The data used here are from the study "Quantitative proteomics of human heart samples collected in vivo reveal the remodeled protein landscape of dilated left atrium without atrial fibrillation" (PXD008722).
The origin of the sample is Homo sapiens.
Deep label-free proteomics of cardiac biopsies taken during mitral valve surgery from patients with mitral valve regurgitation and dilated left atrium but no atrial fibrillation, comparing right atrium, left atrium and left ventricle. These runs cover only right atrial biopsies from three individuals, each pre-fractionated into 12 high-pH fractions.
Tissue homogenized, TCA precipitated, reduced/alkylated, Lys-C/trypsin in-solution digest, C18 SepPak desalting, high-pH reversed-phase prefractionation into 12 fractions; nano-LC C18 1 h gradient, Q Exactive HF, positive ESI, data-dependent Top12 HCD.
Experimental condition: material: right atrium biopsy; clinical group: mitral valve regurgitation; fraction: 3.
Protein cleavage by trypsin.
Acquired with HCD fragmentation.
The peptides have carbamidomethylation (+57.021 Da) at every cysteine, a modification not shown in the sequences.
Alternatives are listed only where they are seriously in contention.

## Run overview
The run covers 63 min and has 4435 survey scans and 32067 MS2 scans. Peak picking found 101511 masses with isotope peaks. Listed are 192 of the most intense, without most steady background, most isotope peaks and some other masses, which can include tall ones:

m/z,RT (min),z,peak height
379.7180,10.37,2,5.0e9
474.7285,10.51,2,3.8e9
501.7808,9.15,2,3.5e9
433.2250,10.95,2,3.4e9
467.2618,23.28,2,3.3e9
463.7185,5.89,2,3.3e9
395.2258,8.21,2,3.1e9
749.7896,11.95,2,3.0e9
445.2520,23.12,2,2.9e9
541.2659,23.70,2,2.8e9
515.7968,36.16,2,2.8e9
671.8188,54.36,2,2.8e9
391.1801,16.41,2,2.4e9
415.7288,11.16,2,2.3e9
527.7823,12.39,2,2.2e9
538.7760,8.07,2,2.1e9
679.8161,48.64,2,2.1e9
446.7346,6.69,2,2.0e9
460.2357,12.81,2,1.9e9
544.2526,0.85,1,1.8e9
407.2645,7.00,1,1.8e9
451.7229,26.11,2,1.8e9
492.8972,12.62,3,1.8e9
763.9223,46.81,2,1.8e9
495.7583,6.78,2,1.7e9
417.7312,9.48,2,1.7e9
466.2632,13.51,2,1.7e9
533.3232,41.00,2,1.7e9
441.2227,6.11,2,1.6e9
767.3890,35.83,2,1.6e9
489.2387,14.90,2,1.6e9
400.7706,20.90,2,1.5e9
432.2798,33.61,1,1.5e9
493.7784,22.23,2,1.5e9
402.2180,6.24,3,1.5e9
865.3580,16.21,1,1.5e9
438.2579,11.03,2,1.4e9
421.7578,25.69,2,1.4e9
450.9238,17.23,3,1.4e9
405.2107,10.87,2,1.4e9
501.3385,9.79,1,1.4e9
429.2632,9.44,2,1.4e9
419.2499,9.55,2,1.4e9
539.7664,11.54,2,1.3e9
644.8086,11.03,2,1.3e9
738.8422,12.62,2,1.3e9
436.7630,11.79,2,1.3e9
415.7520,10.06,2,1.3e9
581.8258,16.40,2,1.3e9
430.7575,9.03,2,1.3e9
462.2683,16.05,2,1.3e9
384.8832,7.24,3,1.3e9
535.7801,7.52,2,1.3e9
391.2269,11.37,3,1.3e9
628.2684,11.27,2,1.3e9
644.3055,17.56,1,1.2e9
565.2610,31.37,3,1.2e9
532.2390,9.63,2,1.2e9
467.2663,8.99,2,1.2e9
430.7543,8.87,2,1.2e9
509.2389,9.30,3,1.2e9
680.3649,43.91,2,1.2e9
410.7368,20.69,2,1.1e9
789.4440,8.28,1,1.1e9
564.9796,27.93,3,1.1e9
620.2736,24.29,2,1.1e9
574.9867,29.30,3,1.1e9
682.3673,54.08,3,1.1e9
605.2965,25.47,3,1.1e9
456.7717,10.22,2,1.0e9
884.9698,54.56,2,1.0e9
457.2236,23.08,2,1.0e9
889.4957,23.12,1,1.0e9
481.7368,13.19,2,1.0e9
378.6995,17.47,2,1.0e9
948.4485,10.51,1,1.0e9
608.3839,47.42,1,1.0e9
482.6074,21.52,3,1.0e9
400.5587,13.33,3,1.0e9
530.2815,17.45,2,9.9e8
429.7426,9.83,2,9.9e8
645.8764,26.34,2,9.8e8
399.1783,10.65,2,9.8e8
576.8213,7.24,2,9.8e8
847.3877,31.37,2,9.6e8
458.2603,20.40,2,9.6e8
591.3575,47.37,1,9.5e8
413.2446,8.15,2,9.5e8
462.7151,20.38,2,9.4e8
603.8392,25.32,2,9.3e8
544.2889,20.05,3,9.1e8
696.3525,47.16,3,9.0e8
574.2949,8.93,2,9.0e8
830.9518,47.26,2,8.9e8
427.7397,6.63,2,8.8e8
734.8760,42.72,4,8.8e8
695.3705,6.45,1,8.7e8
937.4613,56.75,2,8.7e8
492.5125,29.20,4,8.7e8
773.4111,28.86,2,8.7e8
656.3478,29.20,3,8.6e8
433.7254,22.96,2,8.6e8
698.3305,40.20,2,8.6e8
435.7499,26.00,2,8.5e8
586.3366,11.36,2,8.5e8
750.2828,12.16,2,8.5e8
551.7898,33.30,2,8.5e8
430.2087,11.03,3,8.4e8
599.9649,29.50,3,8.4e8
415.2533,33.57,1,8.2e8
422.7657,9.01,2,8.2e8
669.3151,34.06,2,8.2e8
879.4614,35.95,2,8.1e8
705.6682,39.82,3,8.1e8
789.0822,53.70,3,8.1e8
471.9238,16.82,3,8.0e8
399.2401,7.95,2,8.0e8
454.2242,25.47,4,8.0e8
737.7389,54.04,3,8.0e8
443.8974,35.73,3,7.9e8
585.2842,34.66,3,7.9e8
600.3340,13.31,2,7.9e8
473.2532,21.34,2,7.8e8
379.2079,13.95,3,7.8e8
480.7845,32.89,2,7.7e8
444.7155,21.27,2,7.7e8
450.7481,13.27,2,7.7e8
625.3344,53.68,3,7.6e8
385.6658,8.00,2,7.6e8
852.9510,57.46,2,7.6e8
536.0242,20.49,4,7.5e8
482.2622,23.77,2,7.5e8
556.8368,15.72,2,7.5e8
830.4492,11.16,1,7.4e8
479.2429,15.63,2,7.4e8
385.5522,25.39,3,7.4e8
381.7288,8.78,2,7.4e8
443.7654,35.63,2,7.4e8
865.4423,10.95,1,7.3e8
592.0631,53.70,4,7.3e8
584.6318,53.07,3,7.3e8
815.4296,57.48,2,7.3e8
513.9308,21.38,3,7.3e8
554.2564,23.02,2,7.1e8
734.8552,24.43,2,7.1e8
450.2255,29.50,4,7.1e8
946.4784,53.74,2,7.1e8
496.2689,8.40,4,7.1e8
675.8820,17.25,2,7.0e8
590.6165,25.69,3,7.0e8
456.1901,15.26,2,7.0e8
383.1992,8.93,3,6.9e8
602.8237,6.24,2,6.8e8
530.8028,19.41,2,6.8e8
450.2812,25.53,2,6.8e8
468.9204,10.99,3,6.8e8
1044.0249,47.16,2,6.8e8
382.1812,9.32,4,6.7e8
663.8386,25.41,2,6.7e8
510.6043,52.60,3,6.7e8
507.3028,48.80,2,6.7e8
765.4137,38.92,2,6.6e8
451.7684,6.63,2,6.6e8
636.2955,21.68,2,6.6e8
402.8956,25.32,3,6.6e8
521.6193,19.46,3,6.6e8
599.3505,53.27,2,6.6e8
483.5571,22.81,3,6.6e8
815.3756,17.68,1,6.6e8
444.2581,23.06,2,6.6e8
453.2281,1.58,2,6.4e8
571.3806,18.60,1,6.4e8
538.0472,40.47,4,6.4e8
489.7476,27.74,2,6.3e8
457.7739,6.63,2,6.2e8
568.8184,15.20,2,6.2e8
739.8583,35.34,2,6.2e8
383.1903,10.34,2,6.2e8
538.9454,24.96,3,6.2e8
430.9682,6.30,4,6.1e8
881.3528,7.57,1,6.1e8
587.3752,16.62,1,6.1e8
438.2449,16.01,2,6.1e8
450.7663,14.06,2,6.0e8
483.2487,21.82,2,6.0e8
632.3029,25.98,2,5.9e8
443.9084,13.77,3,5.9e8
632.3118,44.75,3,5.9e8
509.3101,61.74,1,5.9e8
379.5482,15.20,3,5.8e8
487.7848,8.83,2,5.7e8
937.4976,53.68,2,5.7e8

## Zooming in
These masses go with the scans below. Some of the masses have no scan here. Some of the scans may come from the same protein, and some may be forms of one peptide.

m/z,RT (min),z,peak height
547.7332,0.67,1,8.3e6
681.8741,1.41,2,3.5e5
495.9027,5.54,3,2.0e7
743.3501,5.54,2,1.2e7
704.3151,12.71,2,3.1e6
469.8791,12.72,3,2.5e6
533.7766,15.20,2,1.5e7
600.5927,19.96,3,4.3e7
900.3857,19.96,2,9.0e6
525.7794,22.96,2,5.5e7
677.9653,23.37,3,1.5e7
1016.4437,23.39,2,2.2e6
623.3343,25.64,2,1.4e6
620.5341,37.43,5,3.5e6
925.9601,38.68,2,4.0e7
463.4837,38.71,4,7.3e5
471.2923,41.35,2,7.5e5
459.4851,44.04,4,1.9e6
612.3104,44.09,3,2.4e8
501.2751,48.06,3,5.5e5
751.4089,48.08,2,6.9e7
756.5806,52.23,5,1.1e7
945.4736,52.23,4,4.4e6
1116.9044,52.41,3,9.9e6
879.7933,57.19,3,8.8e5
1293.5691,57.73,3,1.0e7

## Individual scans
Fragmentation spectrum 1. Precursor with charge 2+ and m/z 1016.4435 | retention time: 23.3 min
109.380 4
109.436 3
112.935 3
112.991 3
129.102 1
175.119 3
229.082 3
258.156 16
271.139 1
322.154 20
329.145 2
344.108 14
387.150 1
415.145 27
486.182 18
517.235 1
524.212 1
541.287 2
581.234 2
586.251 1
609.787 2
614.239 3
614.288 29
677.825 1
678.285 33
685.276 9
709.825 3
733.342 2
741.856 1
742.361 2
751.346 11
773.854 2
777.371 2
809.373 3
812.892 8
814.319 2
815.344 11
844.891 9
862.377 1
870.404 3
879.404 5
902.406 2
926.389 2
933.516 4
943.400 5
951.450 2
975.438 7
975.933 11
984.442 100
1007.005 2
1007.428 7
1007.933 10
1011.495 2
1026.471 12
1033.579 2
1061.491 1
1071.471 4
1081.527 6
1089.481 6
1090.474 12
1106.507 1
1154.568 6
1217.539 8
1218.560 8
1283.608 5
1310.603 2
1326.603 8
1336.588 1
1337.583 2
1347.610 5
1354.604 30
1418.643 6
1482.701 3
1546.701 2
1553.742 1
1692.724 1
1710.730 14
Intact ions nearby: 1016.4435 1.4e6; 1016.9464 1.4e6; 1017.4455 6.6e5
Fragment assignments: 984.442 p-CH4SO 2+ | 678.285 y6 | 1354.604 b12 | 614.288 y6-CH4SO | 415.145 b4 | 322.154 y2 | 486.182 b5 | 258.156 y2-CH4SO | 344.108 b3 | 1710.730 b16 | 1090.474 y9 | 1026.471 y9-CH4SO | 751.346 y7-CH4SO | 815.344 y7 | 1007.933 p-NH3 2+ | 685.276 b7 | 844.891 y15 2+ | 812.892 y15-CH4SO 2+ | 1217.539 b11 | 1218.560 y10 | 1326.603 a12 | 1007.428 p-H2O 2+ | 1418.643 y12 | 1089.481 b10 | 1154.568 y10-CH4SO | 943.400 y8 | 1283.608 y11-CH4SO | 1347.610 y11 | 879.404 y8-CH4SO | 1071.471 b10-H2O | 870.404 y16-CH4SO 2+ | 614.239 b6 | 709.825 y12 2+ | 175.119 y1 | 229.082 b2 | 809.373 y14 2+ | 1482.701 y13-CH4SO | 777.371 y14-CH4SO 2+ | 1546.701 y13 | 902.406 y16 2+ | 581.234 y5 | 609.787 y10 2+ | 773.854 y13 2+ | 1337.583 b12-NH3 | 329.145 int. QAE | 541.287 int. KFQH | 814.319 b8 | 742.361 y13-CH4SO 2+ isotope | 677.825 y12-CH4SO 2+ | 741.856 y13-CH4SO 2+ | 524.212 y4 | 517.235 y5-CH4SO | 1336.588 b12-H2O | 1553.742 y14-CH4SO | 1061.491 a10 | 387.150 a4 | 1692.724 b16-H2O | 271.139 int. AAQ
What it could be:
#1 [Acetyl]-GEDAAQAEKFQHPGSDM[Oxidation]R 99%

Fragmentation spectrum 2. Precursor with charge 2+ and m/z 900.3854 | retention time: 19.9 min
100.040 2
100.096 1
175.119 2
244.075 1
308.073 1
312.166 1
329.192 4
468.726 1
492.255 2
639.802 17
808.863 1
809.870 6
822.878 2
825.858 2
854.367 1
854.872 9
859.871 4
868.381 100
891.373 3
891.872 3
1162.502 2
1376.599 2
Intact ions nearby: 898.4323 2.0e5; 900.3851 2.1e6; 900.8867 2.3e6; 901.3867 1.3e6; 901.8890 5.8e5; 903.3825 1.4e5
Fragment assignments: 868.381 p-CH4SO 2+ | 639.802 y10 2+ | 329.192 y3 | 891.872 p-NH3 2+ | 891.373 p-H2O 2+ | 1162.502 y9-NH3 | 492.255 y4 | 1376.599 y11-NH3 | 175.119 y1 | 308.073 b2 | 244.075 b2-CH4SO | 468.726 y7 2+ | 312.166 y3-NH3
What it could be:
#1 M[Oxidation]CVDVNECQRYPGR 90%

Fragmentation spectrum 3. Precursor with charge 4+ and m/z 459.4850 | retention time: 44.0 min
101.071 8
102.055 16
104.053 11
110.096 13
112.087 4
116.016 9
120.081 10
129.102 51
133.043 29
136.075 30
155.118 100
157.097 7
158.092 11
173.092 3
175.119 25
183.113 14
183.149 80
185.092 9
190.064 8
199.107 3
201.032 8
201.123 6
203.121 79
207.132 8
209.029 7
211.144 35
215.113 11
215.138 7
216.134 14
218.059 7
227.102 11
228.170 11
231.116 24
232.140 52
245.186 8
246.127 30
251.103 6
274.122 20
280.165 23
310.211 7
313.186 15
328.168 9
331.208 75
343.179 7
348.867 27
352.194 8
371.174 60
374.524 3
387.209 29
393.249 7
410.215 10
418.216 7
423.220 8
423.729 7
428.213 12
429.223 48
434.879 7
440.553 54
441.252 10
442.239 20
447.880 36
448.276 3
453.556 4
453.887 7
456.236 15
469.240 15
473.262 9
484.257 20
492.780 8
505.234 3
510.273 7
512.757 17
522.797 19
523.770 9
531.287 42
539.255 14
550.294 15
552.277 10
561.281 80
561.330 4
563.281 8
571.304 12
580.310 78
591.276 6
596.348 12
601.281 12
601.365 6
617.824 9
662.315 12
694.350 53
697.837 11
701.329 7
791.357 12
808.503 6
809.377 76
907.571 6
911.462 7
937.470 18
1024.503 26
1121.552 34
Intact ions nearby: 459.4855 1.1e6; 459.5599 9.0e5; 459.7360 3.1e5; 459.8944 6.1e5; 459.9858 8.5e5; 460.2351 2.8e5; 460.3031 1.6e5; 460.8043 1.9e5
Fragment assignments: 561.281 y10 2+ | 203.121 a2 | 809.377 y7 | 331.208 y3 | 371.174 int. PIC | 694.350 y6 | 232.140 y2 | 531.287 y5 | 1121.552 y10 | 136.075 imm Y | 133.043 imm C(cam) | 1024.503 y9 | 175.119 y1 | 231.116 b2 | 442.239 y4-H2O | 484.257 int. PICL | 937.470 y8 | 512.757 y9 2+ | 102.055 imm E | 469.240 y8 2+ | 313.186 int. PSK | 428.213 int. PSKD | 662.315 int. PSKDYA | 601.281 b5 | 158.092 y1-NH3 | 215.113 y2-NH3 | 104.053 imm M | 697.837 y12 2+ | 552.277 y10-H2O 2+ | 441.252 b4 | 328.168 b3 | 617.824 y11 2+ | 591.276 int. PSKDY | 112.087 imm R-NH3 | 374.524 y10 3+
What it could be:
#1 VMPICLPSKDYAEVGR 99%

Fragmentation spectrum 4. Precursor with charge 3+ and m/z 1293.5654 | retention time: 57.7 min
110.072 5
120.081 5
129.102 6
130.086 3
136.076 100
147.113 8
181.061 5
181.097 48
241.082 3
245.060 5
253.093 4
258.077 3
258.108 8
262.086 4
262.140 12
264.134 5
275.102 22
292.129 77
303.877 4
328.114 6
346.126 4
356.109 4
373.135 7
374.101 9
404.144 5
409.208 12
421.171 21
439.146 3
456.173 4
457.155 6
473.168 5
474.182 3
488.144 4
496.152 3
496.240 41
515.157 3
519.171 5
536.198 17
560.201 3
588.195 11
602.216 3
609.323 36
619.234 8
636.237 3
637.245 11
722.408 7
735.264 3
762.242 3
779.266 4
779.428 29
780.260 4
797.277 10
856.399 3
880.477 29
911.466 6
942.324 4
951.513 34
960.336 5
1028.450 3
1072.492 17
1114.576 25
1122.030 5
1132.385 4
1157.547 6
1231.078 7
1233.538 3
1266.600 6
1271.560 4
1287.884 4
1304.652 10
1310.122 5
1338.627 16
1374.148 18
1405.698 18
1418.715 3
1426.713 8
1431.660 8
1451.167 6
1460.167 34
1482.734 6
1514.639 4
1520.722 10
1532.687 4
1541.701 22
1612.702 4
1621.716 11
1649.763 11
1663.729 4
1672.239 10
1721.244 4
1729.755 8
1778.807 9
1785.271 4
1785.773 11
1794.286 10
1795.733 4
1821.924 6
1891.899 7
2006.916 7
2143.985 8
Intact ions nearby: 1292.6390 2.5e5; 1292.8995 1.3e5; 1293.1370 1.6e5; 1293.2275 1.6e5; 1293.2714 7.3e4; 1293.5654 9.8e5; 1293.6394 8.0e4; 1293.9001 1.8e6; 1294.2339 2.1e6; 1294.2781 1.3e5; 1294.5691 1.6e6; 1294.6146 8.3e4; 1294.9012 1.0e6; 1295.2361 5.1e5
Fragment assignments: 136.076 imm Y | 292.129 b2 | 496.240 y4 | 609.323 y5 | 1460.167 y27 2+ | 951.513 y9 | 880.477 y8 | 779.428 y7 | 1114.576 y10 | 1541.701 y28 2+ | 275.102 b2-NH3 | 421.171 b3 | 1374.148 y25 2+ | 1405.698 y12 | 1072.492 y18 2+ | 536.198 b4 | 1338.627 y24 2+ | 409.208 y3 | 262.140 y2 | 637.245 b5 | 1649.763 y14 | 1621.716 y29 2+ | 1785.773 y32-NH3 2+ | 1520.722 y13 | 1672.239 y30 2+ | 1794.286 y32 2+ | 1304.652 y11 | 797.277 b6 | 1778.807 y15 | 2143.985 y18 | 1729.755 y31 2+ | 258.108 int. QE | 1431.660 y26 2+ | 619.234 b5-H2O | 147.113 y1 | 2006.916 y17 | 722.408 y6 | 373.135 int. QED | 1231.078 y21 2+ | 1891.899 y16 | 328.114 int. EDT-H2O | 1266.600 y22 2+ | 1157.547 y20 2+ | 1451.167 y27-H2O 2+ | 129.102 y1-H2O | 110.072 imm H | 264.134 a2 | 1122.030 y19 2+ | 519.171 b4-NH3 | 404.144 b3-NH3 | 120.081 imm F | 960.336 b7 | 1310.122 y23 2+ | 262.086 int. TC | 1612.702 y29-H2O 2+ | 779.266 b6-H2O | 1785.271 y32-H2O 2+ | 1532.687 y28-H2O 2+ | 346.126 int. EDT | 942.324 b7-H2O | 1132.385 b9 | 1721.244 y31-NH3 2+ | 1287.884 p-NH3 3+ | 1663.729 y30-NH3 2+ | 253.093 int. HD | 130.086 y1-NH3 | 496.152 int. CYGD | 474.182 int. QEDT
What it could be:
#1 YQEDTCYGDAGSAFAVHDLEEDTW[Trp->Kynurenin]YATGILSFDK 90%

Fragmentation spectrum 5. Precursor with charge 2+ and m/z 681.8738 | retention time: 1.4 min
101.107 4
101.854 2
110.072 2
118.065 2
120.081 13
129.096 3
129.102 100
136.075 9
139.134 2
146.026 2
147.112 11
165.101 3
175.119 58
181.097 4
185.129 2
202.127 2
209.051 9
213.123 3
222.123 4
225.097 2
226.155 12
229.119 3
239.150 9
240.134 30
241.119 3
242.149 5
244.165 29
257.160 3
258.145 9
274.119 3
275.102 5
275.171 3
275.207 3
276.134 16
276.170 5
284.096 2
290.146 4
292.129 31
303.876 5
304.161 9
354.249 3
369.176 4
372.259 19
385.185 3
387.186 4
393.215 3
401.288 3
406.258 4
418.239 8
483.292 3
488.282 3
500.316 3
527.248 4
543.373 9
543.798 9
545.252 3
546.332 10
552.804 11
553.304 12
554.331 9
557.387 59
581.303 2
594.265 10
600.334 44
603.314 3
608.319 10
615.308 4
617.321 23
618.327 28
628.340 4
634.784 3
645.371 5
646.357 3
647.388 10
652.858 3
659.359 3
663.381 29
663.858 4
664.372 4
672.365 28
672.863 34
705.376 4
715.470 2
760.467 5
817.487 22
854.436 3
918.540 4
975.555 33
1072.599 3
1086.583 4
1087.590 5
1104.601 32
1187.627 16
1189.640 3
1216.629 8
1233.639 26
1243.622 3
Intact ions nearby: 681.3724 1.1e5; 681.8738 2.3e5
Fragment assignments: no ion series assigned
What it could be: unassigned

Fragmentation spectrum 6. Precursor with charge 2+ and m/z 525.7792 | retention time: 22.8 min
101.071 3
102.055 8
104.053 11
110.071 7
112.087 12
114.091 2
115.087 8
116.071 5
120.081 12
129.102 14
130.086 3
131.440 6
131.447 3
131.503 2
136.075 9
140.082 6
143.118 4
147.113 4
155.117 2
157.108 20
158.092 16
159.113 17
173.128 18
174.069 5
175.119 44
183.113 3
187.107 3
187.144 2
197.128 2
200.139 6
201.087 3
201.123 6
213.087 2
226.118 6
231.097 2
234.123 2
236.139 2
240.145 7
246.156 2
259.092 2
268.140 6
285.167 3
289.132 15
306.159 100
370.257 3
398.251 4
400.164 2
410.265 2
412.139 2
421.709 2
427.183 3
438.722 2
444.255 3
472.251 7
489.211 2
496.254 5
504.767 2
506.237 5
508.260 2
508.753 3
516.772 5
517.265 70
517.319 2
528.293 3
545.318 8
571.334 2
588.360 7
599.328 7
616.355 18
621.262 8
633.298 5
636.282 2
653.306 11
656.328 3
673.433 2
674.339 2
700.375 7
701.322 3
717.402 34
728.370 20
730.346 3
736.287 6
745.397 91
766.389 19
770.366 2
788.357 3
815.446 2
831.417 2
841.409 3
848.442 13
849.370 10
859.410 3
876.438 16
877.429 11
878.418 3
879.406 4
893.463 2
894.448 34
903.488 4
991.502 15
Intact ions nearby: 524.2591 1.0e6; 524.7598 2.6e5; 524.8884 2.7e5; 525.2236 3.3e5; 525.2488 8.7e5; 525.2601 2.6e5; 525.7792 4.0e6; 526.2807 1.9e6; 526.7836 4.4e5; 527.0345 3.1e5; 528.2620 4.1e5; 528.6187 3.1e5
Fragment assignments: 306.159 y2 | 745.397 b6 | 517.265 p-NH3 2+ | 175.119 y1 | 717.402 a6 | 894.448 y7 | 157.108 y1-H2O | 728.370 b6-NH3 | 766.389 y6 | 616.355 b5 | 876.438 b7 | 158.092 y1-NH3 | 289.132 y2-NH3 | 848.442 a7 | 120.081 imm F | 112.087 imm R-NH3 | 653.306 y5 | 877.429 y7-NH3 | 104.053 imm M | 545.318 b4 | 102.055 imm E | 599.328 b5-NH3 | 588.360 a5 | 268.140 b2-NH3 | 516.772 p-H2O 2+ | 506.237 y4 | 398.251 b3 | 859.410 b7-NH3 | 285.167 b2 | 101.071 imm Q | 528.293 b4-NH3 | 370.257 a3 | 201.087 int. AE | 489.211 y4-NH3 | 438.722 b7 2+ | 636.282 y5-NH3
What it could be:
#1 RQLFAEMR 99%

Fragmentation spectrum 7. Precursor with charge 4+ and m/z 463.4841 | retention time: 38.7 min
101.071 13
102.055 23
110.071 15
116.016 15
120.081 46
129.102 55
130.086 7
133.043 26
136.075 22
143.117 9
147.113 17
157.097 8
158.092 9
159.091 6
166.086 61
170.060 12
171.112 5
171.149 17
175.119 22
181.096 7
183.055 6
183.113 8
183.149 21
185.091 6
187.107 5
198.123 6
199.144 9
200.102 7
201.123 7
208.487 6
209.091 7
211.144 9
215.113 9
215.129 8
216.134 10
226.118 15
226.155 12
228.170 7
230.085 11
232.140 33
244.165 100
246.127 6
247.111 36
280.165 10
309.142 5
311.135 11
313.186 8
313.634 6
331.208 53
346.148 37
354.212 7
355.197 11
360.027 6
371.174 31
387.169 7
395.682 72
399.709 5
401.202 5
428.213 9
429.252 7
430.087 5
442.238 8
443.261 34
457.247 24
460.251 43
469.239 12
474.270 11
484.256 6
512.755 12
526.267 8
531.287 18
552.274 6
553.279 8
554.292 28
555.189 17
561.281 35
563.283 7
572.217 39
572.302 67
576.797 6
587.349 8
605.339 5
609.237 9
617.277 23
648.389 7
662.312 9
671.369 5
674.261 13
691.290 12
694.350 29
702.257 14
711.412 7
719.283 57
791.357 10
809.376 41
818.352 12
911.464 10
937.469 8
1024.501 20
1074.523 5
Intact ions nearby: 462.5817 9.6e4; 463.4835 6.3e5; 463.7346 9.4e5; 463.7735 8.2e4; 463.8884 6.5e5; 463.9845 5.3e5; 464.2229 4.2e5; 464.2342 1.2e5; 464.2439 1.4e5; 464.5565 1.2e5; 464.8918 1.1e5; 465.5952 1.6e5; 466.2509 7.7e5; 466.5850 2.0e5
Relative to scan 3, this peptide measures about 16.00 Da heavier. The peaks in common include scan 3's y5, y6, y7, y8, y8 2+, y9, y9 2+ and y10 2+. Moved by the same mass: scan 3's b2 to 247.111, b4 to 457.247, b5 to 617.277.
Fragment assignments: 331.208 y3 | 460.251 y4 | 809.376 y7 | 247.111 b2 | 561.281 y10 2+ | 232.140 y2 | 371.174 int. PIC | 694.350 y6 | 133.043 imm C(cam) | 457.247 b4 | 617.277 b5 | 102.055 imm E | 175.119 y1 | 136.075 imm Y | 1024.501 y9 | 531.287 y5 | 512.755 y9 2+ | 469.239 y8 2+ | 280.165 b3-CH4SO | 215.113 y2-NH3 | 158.092 y1-NH3 | 428.213 int. PSKD | 662.312 int. PSKDYA | 313.186 int. PSK | 183.113 b2-CH4SO | 553.279 b5-CH4SO | 937.469 y8 | 442.238 y4-H2O | 429.252 a4 | 484.256 int. PICL | 552.274 y10-H2O 2+
What it could be:
#1 VM[Oxidation]PICLPSKDYAEVGR 99%

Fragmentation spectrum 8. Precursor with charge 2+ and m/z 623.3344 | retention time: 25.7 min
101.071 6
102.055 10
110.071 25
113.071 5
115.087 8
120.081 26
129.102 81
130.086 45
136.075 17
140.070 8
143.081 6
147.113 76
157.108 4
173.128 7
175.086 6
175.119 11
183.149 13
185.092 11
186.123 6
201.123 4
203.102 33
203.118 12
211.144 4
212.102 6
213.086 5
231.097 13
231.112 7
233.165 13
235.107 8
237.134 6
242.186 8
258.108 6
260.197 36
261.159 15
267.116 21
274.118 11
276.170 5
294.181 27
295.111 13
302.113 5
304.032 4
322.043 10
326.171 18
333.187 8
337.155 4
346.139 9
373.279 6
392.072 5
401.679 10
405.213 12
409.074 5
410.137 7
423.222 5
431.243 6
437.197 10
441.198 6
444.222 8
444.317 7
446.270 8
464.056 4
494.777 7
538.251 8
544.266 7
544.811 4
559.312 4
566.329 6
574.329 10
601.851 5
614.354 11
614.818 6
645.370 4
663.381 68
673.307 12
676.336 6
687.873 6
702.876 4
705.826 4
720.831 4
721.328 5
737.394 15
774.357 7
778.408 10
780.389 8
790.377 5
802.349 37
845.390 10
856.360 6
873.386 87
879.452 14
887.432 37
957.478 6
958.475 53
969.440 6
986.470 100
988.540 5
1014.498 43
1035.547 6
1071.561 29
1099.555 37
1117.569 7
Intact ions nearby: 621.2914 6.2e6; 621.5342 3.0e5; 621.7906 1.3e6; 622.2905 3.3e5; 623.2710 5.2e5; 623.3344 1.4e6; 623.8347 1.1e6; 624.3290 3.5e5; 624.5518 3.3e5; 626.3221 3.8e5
Fragment assignments: 986.470 b8 | 873.386 b7 | 129.102 y1-H2O | 147.113 y1 | 958.475 a8 | 130.086 y1-NH3 | 802.349 b6 | 1099.555 b9 | 260.197 y2 | 1071.561 a9 | 673.307 b5 | 437.197 b7 2+ | 102.055 imm E | 845.390 a7 | 401.679 b6 2+ | 242.186 y2-H2O | 774.357 a6 | 444.317 y4 | 544.266 b4 | 614.818 p-NH3 2+ | 856.360 b7-NH3 | 969.440 b8-NH3 | 373.279 y3 | 337.155 b5 2+
What it could be:
#1 RNLCEEALLK 99%
Apparently also in the isolation window: TEGGYYQITGR, charge 2, m/z 622.80; its peaks: 175.119 y1 | 231.097 b2 | 333.187 y3 | 446.270 y4 | 574.329 y5 | 737.394 y6 | 957.478 y8 | 1014.498 y9

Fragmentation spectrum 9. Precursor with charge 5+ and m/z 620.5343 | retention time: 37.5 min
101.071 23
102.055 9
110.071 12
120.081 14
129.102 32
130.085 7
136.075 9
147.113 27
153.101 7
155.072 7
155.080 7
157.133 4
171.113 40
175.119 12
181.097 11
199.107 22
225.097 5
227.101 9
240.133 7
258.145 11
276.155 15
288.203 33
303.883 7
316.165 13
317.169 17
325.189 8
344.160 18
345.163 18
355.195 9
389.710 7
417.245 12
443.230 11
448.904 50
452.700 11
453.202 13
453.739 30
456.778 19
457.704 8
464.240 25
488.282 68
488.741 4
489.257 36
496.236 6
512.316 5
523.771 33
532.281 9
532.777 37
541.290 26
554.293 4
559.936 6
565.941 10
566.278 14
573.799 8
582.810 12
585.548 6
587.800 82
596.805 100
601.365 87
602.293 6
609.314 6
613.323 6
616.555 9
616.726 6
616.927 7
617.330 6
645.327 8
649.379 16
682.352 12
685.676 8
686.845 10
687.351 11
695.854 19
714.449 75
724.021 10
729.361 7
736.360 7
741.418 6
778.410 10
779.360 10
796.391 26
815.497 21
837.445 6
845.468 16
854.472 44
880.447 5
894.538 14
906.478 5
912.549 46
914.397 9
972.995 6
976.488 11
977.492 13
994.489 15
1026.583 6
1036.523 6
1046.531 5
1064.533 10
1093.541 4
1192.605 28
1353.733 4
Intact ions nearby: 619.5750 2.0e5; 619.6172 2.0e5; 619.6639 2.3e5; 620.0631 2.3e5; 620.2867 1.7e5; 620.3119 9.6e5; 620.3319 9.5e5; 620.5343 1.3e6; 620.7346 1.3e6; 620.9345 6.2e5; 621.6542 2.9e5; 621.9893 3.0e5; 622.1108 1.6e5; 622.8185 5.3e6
Fragment assignments: 596.805 b10 2+ | 601.365 y5 | 587.800 b10-H2O 2+ | 714.449 y6 | 488.282 y4 | 912.549 y8 | 854.472 y15 2+ | 171.113 int. PT-CO | 532.777 b9 2+ | 489.257 b8 2+ | 523.771 b9-H2O 2+ | 288.203 y2 | 453.739 b7 2+ | 1192.605 b10 | 464.240 b12 3+ | 101.071 imm Q | 199.107 int. PT | 815.497 y7 | 695.854 b12 2+ | 456.778 y8 2+ | 649.379 b5 | 845.468 y15-H2O 2+ | 894.538 y8-H2O | 682.352 int. PEKAQQ | 175.119 y1 | 417.245 y3 | 110.071 imm H | 687.351 b12-NH3 2+ | 181.097 int. PT-H2O | 258.145 int. EK | 778.410 b6 | 686.845 b12-H2O 2+ | 1064.533 b9 | 355.195 int. PEK | 227.101 int. PE | 102.055 imm E | 645.327 b11 2+ | 325.189 b5 2+ | 616.927 p-NH3 5+ | 240.133 int. EK-H2O | 389.710 b6 2+ | 729.361 b19 3+ | 1026.583 y9 | 616.726 p-H2O 5+ | 741.418 y13 2+ | 1036.523 b18 2+ | 906.478 b7 | 1046.531 b9-H2O | 512.316 b4 | 554.293 int. PEKAQ | 1353.733 y12 | 1093.541 b19 2+
What it could be:
#1 LRLEHEQASQPTPEKAQQNPTLLAELR via the M+1 peak 99%

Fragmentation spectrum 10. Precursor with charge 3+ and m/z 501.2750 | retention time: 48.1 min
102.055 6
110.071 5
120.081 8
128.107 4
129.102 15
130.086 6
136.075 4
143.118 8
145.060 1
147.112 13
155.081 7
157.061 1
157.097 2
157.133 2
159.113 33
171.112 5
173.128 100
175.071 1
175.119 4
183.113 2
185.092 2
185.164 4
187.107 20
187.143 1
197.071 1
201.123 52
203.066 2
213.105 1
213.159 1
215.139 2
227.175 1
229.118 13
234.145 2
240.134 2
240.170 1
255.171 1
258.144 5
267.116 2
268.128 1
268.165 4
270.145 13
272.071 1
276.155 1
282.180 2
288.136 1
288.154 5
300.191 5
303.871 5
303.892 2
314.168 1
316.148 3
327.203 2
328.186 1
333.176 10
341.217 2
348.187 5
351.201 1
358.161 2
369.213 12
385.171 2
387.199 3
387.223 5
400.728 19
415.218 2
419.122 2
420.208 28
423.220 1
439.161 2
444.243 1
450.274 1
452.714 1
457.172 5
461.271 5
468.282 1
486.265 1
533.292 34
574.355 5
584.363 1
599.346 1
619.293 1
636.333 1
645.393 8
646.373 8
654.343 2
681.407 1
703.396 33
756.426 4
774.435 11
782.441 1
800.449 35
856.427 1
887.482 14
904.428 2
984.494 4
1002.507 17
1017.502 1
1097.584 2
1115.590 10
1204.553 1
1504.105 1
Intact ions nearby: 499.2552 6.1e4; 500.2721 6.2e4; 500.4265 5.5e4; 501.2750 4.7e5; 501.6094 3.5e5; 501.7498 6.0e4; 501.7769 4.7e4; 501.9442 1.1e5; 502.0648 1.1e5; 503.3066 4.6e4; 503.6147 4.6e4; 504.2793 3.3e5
Fragment assignments: 173.128 a2 | 201.123 b2 | 800.449 y8 | 533.292 y5 | 159.113 int. SV-CO | 703.396 y7 | 420.208 y4 | 187.107 int. SV | 400.728 y8 2+ | 1002.507 y10 | 129.102 y1-H2O | 887.482 y9 | 147.112 y1 | 270.145 b3-H2O | 229.118 int. ID | 369.213 b4-H2O | 1115.590 y11 | 333.176 y3 | 143.118 int. GI-CO | 646.373 y6 | 155.081 int. PG | 130.086 y1-NH3 | 102.055 imm E | 258.144 y2-H2O | 288.154 b3 | 300.191 int. ISV | 387.223 b4 | 171.112 int. GI | 984.494 y10-H2O | 185.164 int. VI-CO | 268.165 int. PGI | 316.148 y3-NH3 | 415.218 int. SVID | 183.113 b2-H2O | 157.097 int. SP-CO | 282.180 int. ISV-H2O | 203.066 int. DS | 1097.584 y11-H2O | 185.092 int. SP | 227.175 int. IL | 145.060 int. SG | 468.282 int. PGILS | 328.186 int. VID | 782.441 y8-H2O | 213.159 int. VI | 276.155 y2 | 444.243 y9 2+ | 175.071 int. DS-CO
What it could be:
#1 SISVIDSPGILSGEK 99%

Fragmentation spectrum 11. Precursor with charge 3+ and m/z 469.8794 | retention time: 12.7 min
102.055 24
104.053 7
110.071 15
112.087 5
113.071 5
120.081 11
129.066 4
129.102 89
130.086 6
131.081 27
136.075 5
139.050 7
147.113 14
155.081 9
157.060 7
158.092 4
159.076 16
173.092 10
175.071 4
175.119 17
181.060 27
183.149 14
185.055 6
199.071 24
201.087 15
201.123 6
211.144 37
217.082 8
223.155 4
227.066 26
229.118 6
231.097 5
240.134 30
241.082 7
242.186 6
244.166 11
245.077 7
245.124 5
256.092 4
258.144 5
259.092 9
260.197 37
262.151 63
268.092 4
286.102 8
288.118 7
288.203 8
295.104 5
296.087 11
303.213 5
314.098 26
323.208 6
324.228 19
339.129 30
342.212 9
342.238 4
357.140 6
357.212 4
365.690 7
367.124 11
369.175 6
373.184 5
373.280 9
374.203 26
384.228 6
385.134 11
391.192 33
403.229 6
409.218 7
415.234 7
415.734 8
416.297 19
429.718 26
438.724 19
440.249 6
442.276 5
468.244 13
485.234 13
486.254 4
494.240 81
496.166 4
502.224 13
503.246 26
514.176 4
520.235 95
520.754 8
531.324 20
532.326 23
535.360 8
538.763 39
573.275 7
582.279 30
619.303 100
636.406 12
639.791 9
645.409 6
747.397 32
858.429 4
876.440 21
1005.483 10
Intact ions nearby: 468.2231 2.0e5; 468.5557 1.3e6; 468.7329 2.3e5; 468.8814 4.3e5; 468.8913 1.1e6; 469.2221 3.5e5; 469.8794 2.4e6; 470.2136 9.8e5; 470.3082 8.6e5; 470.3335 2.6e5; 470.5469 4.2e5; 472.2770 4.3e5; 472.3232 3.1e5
Fragment assignments: 619.303 y5 | 520.235 y4 | 494.240 y8-H2O 2+ | 262.151 y2 | 538.763 y9 2+ | 391.192 y3 | 747.397 y6 | 582.279 y10 2+ | 240.134 int. EK-H2O | 131.081 int. SA-CO | 429.718 y7-H2O 2+ | 227.066 b2-H2O | 503.246 y8 2+ | 374.203 y6 2+ | 314.098 b3-H2O | 102.055 a1 | 876.440 y7 | 438.724 y7 2+ | 175.119 y1 | 159.076 int. SA | 201.087 int. AE | 502.224 y4-H2O | 385.134 b4-H2O | 173.092 int. AE-CO | 1005.483 y8 | 259.092 int. EE | 639.791 y11 2+ | 217.082 a2 | 245.077 b2 | 241.082 int. EE-H2O | 288.118 int. SAE | 365.690 y6-NH3 2+ | 573.275 y10-H2O 2+ | 229.118 int. VE | 201.123 int. VE-CO | 231.097 int. EE-CO | 373.184 y3-H2O | 258.144 int. EK | 245.124 y2-NH3 | 112.087 imm R-NH3 | 514.176 b5-H2O | 158.092 y1-NH3 | 357.212 int. EKV | 486.254 int. EEKV | 858.429 y7-H2O
What it could be:
#1 EDSAEEKVEESR 99%

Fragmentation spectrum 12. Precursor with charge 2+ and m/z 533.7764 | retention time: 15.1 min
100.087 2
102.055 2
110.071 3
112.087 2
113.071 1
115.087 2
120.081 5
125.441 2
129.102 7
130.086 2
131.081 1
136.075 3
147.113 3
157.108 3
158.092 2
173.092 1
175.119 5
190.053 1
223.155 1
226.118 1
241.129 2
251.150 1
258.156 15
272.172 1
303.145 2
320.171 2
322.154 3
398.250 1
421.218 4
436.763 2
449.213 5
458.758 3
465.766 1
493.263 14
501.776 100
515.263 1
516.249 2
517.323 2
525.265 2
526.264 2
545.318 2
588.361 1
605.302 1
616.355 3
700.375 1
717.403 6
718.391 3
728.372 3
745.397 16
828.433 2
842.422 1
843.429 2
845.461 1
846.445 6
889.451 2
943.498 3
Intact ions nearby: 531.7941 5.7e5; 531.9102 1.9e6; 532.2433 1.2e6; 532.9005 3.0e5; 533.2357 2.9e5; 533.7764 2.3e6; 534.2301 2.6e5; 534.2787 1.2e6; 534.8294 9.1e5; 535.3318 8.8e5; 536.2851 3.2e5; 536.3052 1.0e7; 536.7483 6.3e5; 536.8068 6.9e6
Against scan 6, the neutral mass is about 15.99 Da heavier. Shared peaks include scan 6's b3, b4, b5, b6 and y1. Shifted by that mass: that scan's y2 to 322.154.
Fragment assignments: 501.776 p-CH4SO 2+ | 745.397 b6 | 258.156 y2-CH4SO | 717.403 a6 | 846.445 y7-CH4SO | 175.119 y1 | 120.081 imm F | 157.108 y1-H2O | 322.154 y2 | 616.355 b5 | 718.391 y6-CH4SO | 728.372 b6-NH3 | 158.092 y1-NH3 | 828.433 b7-CH4SO | 112.087 imm R-NH3 | 545.318 b4 | 102.055 imm E | 517.323 a4 | 525.265 p-NH3 2+ | 605.302 y5-CH4SO | 588.361 a5 | 398.250 b3
What it could be:
#1 RQLFAEM[Oxidation]R 99%

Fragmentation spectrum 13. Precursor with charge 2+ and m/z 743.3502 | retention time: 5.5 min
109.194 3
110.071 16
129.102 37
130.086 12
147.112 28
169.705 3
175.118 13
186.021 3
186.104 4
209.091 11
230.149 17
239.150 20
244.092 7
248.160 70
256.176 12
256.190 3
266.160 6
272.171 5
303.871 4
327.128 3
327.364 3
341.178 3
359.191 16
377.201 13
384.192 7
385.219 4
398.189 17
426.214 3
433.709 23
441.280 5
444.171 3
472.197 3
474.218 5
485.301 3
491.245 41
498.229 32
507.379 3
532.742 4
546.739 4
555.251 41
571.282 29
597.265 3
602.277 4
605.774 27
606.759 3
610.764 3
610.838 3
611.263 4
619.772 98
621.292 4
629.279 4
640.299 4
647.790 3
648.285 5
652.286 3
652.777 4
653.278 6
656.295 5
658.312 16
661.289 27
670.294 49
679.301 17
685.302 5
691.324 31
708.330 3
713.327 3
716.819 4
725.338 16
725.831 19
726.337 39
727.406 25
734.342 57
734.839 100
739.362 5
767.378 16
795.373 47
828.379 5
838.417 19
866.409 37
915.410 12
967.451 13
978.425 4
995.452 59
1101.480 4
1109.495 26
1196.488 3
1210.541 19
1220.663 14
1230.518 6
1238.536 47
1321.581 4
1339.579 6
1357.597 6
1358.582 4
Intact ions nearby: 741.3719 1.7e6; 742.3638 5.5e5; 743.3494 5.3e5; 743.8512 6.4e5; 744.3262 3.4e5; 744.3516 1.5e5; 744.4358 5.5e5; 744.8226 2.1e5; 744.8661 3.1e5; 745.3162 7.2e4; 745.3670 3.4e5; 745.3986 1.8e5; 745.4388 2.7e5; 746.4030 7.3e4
Fragment assignments: 734.839 p-NH3 2+ | 619.772 b11 2+ | 248.160 y2 | 995.452 b9 | 734.342 p-H2O 2+ | 670.294 b12 2+ | 1238.536 b11 | 795.373 b7 | 491.245 y4 | 555.251 b10 2+ | 129.102 y1-H2O | 866.409 b8 | 498.229 b9 2+ | 691.324 y6 | 571.282 b5 | 147.112 y1 | 661.289 b12-H2O 2+ | 1109.495 b10 | 433.709 b8 2+ | 239.150 b2-NH3 | 838.417 a8 | 1210.541 a11 | 398.189 b7 2+ | 230.149 y2-H2O | 110.071 imm H | 767.378 a7 | 658.312 b6 | 359.191 y3-H2O | 377.201 y3 | 967.451 a9 | 915.410 y8 | 256.176 b2 | 130.086 y1-NH3 | 244.092 int. EN | 1339.579 b12 | 1230.518 y11 | 828.379 y7 | 685.302 y12-NH3 2+ | 474.218 y4-NH3 | 978.425 b9-NH3 | 1101.480 y10 | 611.263 b11-NH3 2+ | 640.299 b6-H2O | 602.277 y5-H2O | 546.739 b10-NH3 2+ | 1321.581 b12-H2O | 385.219 b3 | 606.759 y11-H2O 2+ | 610.764 b11-H2O 2+ | 444.171 int. AENE
What it could be:
#1 VREGESHAENETK 99%

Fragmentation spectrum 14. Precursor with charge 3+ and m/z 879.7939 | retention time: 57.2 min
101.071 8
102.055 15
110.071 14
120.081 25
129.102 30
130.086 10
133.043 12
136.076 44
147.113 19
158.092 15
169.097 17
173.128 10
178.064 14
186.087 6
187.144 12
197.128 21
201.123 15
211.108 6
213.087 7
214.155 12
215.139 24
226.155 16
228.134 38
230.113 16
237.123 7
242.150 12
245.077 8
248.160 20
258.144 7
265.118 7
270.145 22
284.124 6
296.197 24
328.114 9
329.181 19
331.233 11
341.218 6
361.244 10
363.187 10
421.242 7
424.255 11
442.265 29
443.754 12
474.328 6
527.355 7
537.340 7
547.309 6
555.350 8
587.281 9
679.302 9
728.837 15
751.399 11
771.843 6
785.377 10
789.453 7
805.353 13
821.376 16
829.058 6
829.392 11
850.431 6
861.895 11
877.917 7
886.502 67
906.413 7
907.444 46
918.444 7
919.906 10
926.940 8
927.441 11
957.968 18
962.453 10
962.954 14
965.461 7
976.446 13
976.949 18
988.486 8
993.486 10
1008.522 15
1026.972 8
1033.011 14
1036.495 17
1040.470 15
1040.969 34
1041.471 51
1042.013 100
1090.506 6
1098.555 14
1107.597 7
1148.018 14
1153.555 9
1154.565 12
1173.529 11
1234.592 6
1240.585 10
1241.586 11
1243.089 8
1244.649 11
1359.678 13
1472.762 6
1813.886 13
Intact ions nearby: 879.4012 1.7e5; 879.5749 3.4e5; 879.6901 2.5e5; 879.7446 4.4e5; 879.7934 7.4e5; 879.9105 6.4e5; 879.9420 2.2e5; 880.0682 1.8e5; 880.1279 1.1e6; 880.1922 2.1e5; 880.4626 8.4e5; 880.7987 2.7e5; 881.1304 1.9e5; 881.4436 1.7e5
Fragment assignments: 1042.013 y18 2+ | 907.444 y15 2+ | 129.102 y1-H2O | 442.265 b4 | 120.081 imm F | 296.197 b3-H2O | 215.139 b2 | 270.145 int. PAT | 197.128 b2-H2O | 248.160 y2 | 147.113 y1 | 329.181 int. TVQ | 957.968 y16 2+ | 1008.522 y8 | 102.055 imm E | 1033.011 y18-H2O 2+ | 1098.555 y19 2+ | 110.071 imm H | 1359.678 y11 | 1813.886 y15 | 187.144 a2 | 1244.649 y10 | 424.255 b4-H2O | 130.086 y1-NH3 | 993.486 y17 2+ | 361.244 y3 | 101.071 imm Q | 555.350 b5 | 1107.597 y9 | 537.340 b5-H2O | 527.355 a5 | 1472.762 y12 | 474.328 y4 | 341.218 int. VQL
What it could be:
#1 LTVQLPATPDEIDHVFEEELLTK 99%

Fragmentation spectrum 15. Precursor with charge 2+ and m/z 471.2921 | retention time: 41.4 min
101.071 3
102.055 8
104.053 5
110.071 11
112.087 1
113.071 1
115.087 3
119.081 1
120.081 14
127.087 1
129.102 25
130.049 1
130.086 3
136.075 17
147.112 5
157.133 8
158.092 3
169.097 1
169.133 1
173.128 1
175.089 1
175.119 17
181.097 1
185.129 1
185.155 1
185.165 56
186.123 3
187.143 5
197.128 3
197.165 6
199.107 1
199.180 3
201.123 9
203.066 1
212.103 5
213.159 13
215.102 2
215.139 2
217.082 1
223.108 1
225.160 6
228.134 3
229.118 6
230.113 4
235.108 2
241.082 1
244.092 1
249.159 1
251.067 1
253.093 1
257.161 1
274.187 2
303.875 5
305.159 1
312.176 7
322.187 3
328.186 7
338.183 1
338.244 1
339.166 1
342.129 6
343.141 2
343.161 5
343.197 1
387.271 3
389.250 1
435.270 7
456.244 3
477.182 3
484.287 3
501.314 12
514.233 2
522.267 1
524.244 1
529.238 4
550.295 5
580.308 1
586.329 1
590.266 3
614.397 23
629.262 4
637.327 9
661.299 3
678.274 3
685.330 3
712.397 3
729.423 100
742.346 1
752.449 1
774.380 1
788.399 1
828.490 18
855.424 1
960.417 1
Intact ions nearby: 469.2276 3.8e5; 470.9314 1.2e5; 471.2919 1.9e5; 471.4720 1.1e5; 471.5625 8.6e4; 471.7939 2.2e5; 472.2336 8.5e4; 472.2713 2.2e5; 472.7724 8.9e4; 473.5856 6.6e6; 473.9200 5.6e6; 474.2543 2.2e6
Fragment assignments: 729.423 y6 | 185.165 a2 | 614.397 y5 | 828.490 y7 | 175.119 y1 | 213.159 b2 | 501.314 y4 | 201.123 int. DI-CO | 328.186 b3 | 229.118 int. DI | 343.161 int. DIN | 387.271 y3 | 158.092 y1-NH3 | 456.244 int. DINL | 484.287 y4-NH3 | 712.397 y6-NH3 | 228.134 int. IN | 215.102 int. VD | 274.187 y2 | 112.087 imm R-NH3 | 257.161 y2-NH3
What it could be:
#1 LVDINLVR 99%

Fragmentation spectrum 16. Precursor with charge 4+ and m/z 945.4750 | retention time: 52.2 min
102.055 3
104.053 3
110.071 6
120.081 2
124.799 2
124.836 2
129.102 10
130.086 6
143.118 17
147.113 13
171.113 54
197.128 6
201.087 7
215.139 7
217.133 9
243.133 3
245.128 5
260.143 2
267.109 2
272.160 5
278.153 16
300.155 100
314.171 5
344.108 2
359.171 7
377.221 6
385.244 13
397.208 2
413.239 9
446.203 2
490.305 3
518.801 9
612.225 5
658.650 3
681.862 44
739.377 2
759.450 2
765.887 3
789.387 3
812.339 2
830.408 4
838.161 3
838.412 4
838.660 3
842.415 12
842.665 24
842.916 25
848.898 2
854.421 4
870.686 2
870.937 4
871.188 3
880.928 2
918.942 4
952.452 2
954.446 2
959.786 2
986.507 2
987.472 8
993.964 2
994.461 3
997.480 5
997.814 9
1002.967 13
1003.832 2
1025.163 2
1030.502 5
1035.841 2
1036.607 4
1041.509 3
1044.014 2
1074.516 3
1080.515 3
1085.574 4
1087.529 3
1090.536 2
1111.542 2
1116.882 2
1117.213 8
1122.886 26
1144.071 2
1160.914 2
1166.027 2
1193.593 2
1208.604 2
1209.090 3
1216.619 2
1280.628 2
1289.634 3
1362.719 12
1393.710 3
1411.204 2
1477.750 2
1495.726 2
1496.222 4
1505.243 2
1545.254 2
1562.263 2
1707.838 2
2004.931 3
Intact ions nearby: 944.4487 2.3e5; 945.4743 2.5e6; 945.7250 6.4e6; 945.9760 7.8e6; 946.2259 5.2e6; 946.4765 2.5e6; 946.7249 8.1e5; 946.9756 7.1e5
Fragment assignments: 300.155 b3 | 171.113 b2 | 681.862 y11 2+ | 1122.886 y28 3+ | 143.118 a2 | 278.153 y2 | 385.244 a4 | 147.113 y1 | 1362.719 y11 | 129.102 y1-H2O | 413.239 b4 | 518.801 y8 2+ | 217.133 int. PF-CO | 987.472 y16 2+ | 215.139 int. EI-CO | 359.171 int. PFN | 201.087 int. AE | 377.221 y3 | 130.086 y1-NH3 | 110.071 imm H | 245.128 int. PF | 272.160 a3 | 314.171 int. AEI | 918.942 y15 2+ | 854.421 y14 2+ | 1496.222 y25-NH3 2+ | 870.937 y29 4+ isotope | 838.412 b15-NH3 2+ | 243.133 int. EI | 871.188 y29 4+ 2nd isotope | 1041.509 y26 3+ | 490.305 y4 | 658.650 y16 3+ | 104.053 imm M | 1289.634 y21 2+ | 1209.090 b21 2+ | 102.055 imm E | 1087.529 y18 2+ | 267.109 int. HE | 260.143 y2-H2O | 1090.536 y27 3+ | 446.203 int. PFNS | 1280.628 y21-H2O 2+ | 1144.071 y19 2+ | 1707.838 y14 | 870.686 y29 4+ | 1495.726 y25-H2O 2+ | 1477.750 y12 | 739.377 y12 2+ | 1044.014 y17 2+ | 120.081 imm F
What it could be:
#1 VAEIPFNSTNKYQLSIHETEDPNDNRYLLVMK 99%

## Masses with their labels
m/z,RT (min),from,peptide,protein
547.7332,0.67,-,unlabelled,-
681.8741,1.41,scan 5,unlabelled,-
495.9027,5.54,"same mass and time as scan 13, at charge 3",VREGESHAENETK,CAVIN2
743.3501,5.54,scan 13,VREGESHAENETK,CAVIN2
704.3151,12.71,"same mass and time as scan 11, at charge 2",EDSAEEKVEESR,CAVIN2
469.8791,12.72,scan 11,EDSAEEKVEESR,CAVIN2
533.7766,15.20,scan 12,RQLFAEM[Oxidation]R,DTNA
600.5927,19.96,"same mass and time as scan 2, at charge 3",M[Oxidation]CVDVNECQRYPGR,FBLN1
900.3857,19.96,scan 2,M[Oxidation]CVDVNECQRYPGR,FBLN1
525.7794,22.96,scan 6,RQLFAEMR,DTNA
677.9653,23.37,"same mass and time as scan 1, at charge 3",[Acetyl]-GEDAAQAEKFQHPGSDM[Oxidation]R,CAVIN2
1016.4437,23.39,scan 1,[Acetyl]-GEDAAQAEKFQHPGSDM[Oxidation]R,CAVIN2
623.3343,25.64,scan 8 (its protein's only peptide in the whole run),RNLCEEALLK,ARMC1 (rests on one peptide)
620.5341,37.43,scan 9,LRLEHEQASQPTPEKAQQNPTLLAELR via the M+1 peak,DTNA (or a close relative)
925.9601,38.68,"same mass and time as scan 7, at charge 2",VM[Oxidation]PICLPSKDYAEVGR,HP
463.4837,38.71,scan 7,VM[Oxidation]PICLPSKDYAEVGR,HP
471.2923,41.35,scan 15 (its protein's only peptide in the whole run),LVDINLVR,FBXO38 (rests on one peptide)
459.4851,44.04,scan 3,VMPICLPSKDYAEVGR,HP
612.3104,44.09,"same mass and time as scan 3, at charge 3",VMPICLPSKDYAEVGR,HP
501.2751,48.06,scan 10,SISVIDSPGILSGEK,EHD4
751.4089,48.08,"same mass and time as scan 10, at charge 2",SISVIDSPGILSGEK,EHD4
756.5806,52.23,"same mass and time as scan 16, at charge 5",VAEIPFNSTNKYQLSIHETEDPNDNRYLLVMK,ATP1A3
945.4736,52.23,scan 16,VAEIPFNSTNKYQLSIHETEDPNDNRYLLVMK,ATP1A3
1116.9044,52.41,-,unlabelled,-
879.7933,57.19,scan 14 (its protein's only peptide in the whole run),LTVQLPATPDEIDHVFEEELLTK,PARP14 (rests on one peptide)
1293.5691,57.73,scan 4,YQEDTCYGDAGSAFAVHDLEEDTW[Trp->Kynurenin]YATGILSFDK,HP

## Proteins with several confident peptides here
- Scans 1, 11 and 13: 3 peptides of Caveolae-associated protein 2 (CAVIN2, O95810). These scans cover residues 2-19, 216-227 and 302-314 of its 425 residues.
- Scans 3, 4 and 7: 2 peptides of Haptoglobin (HP, P00738). These scans cover residues 262-277 and 346-379 of its 406 residues.
- Scans 6, 9 and 12: 2 peptides of Dystrobrevin alpha (DTNA, Q9Y4J8). These scans cover residues 16-23 and 493-519 of its 743 residues. 1 of the peptides could also come from a close relative.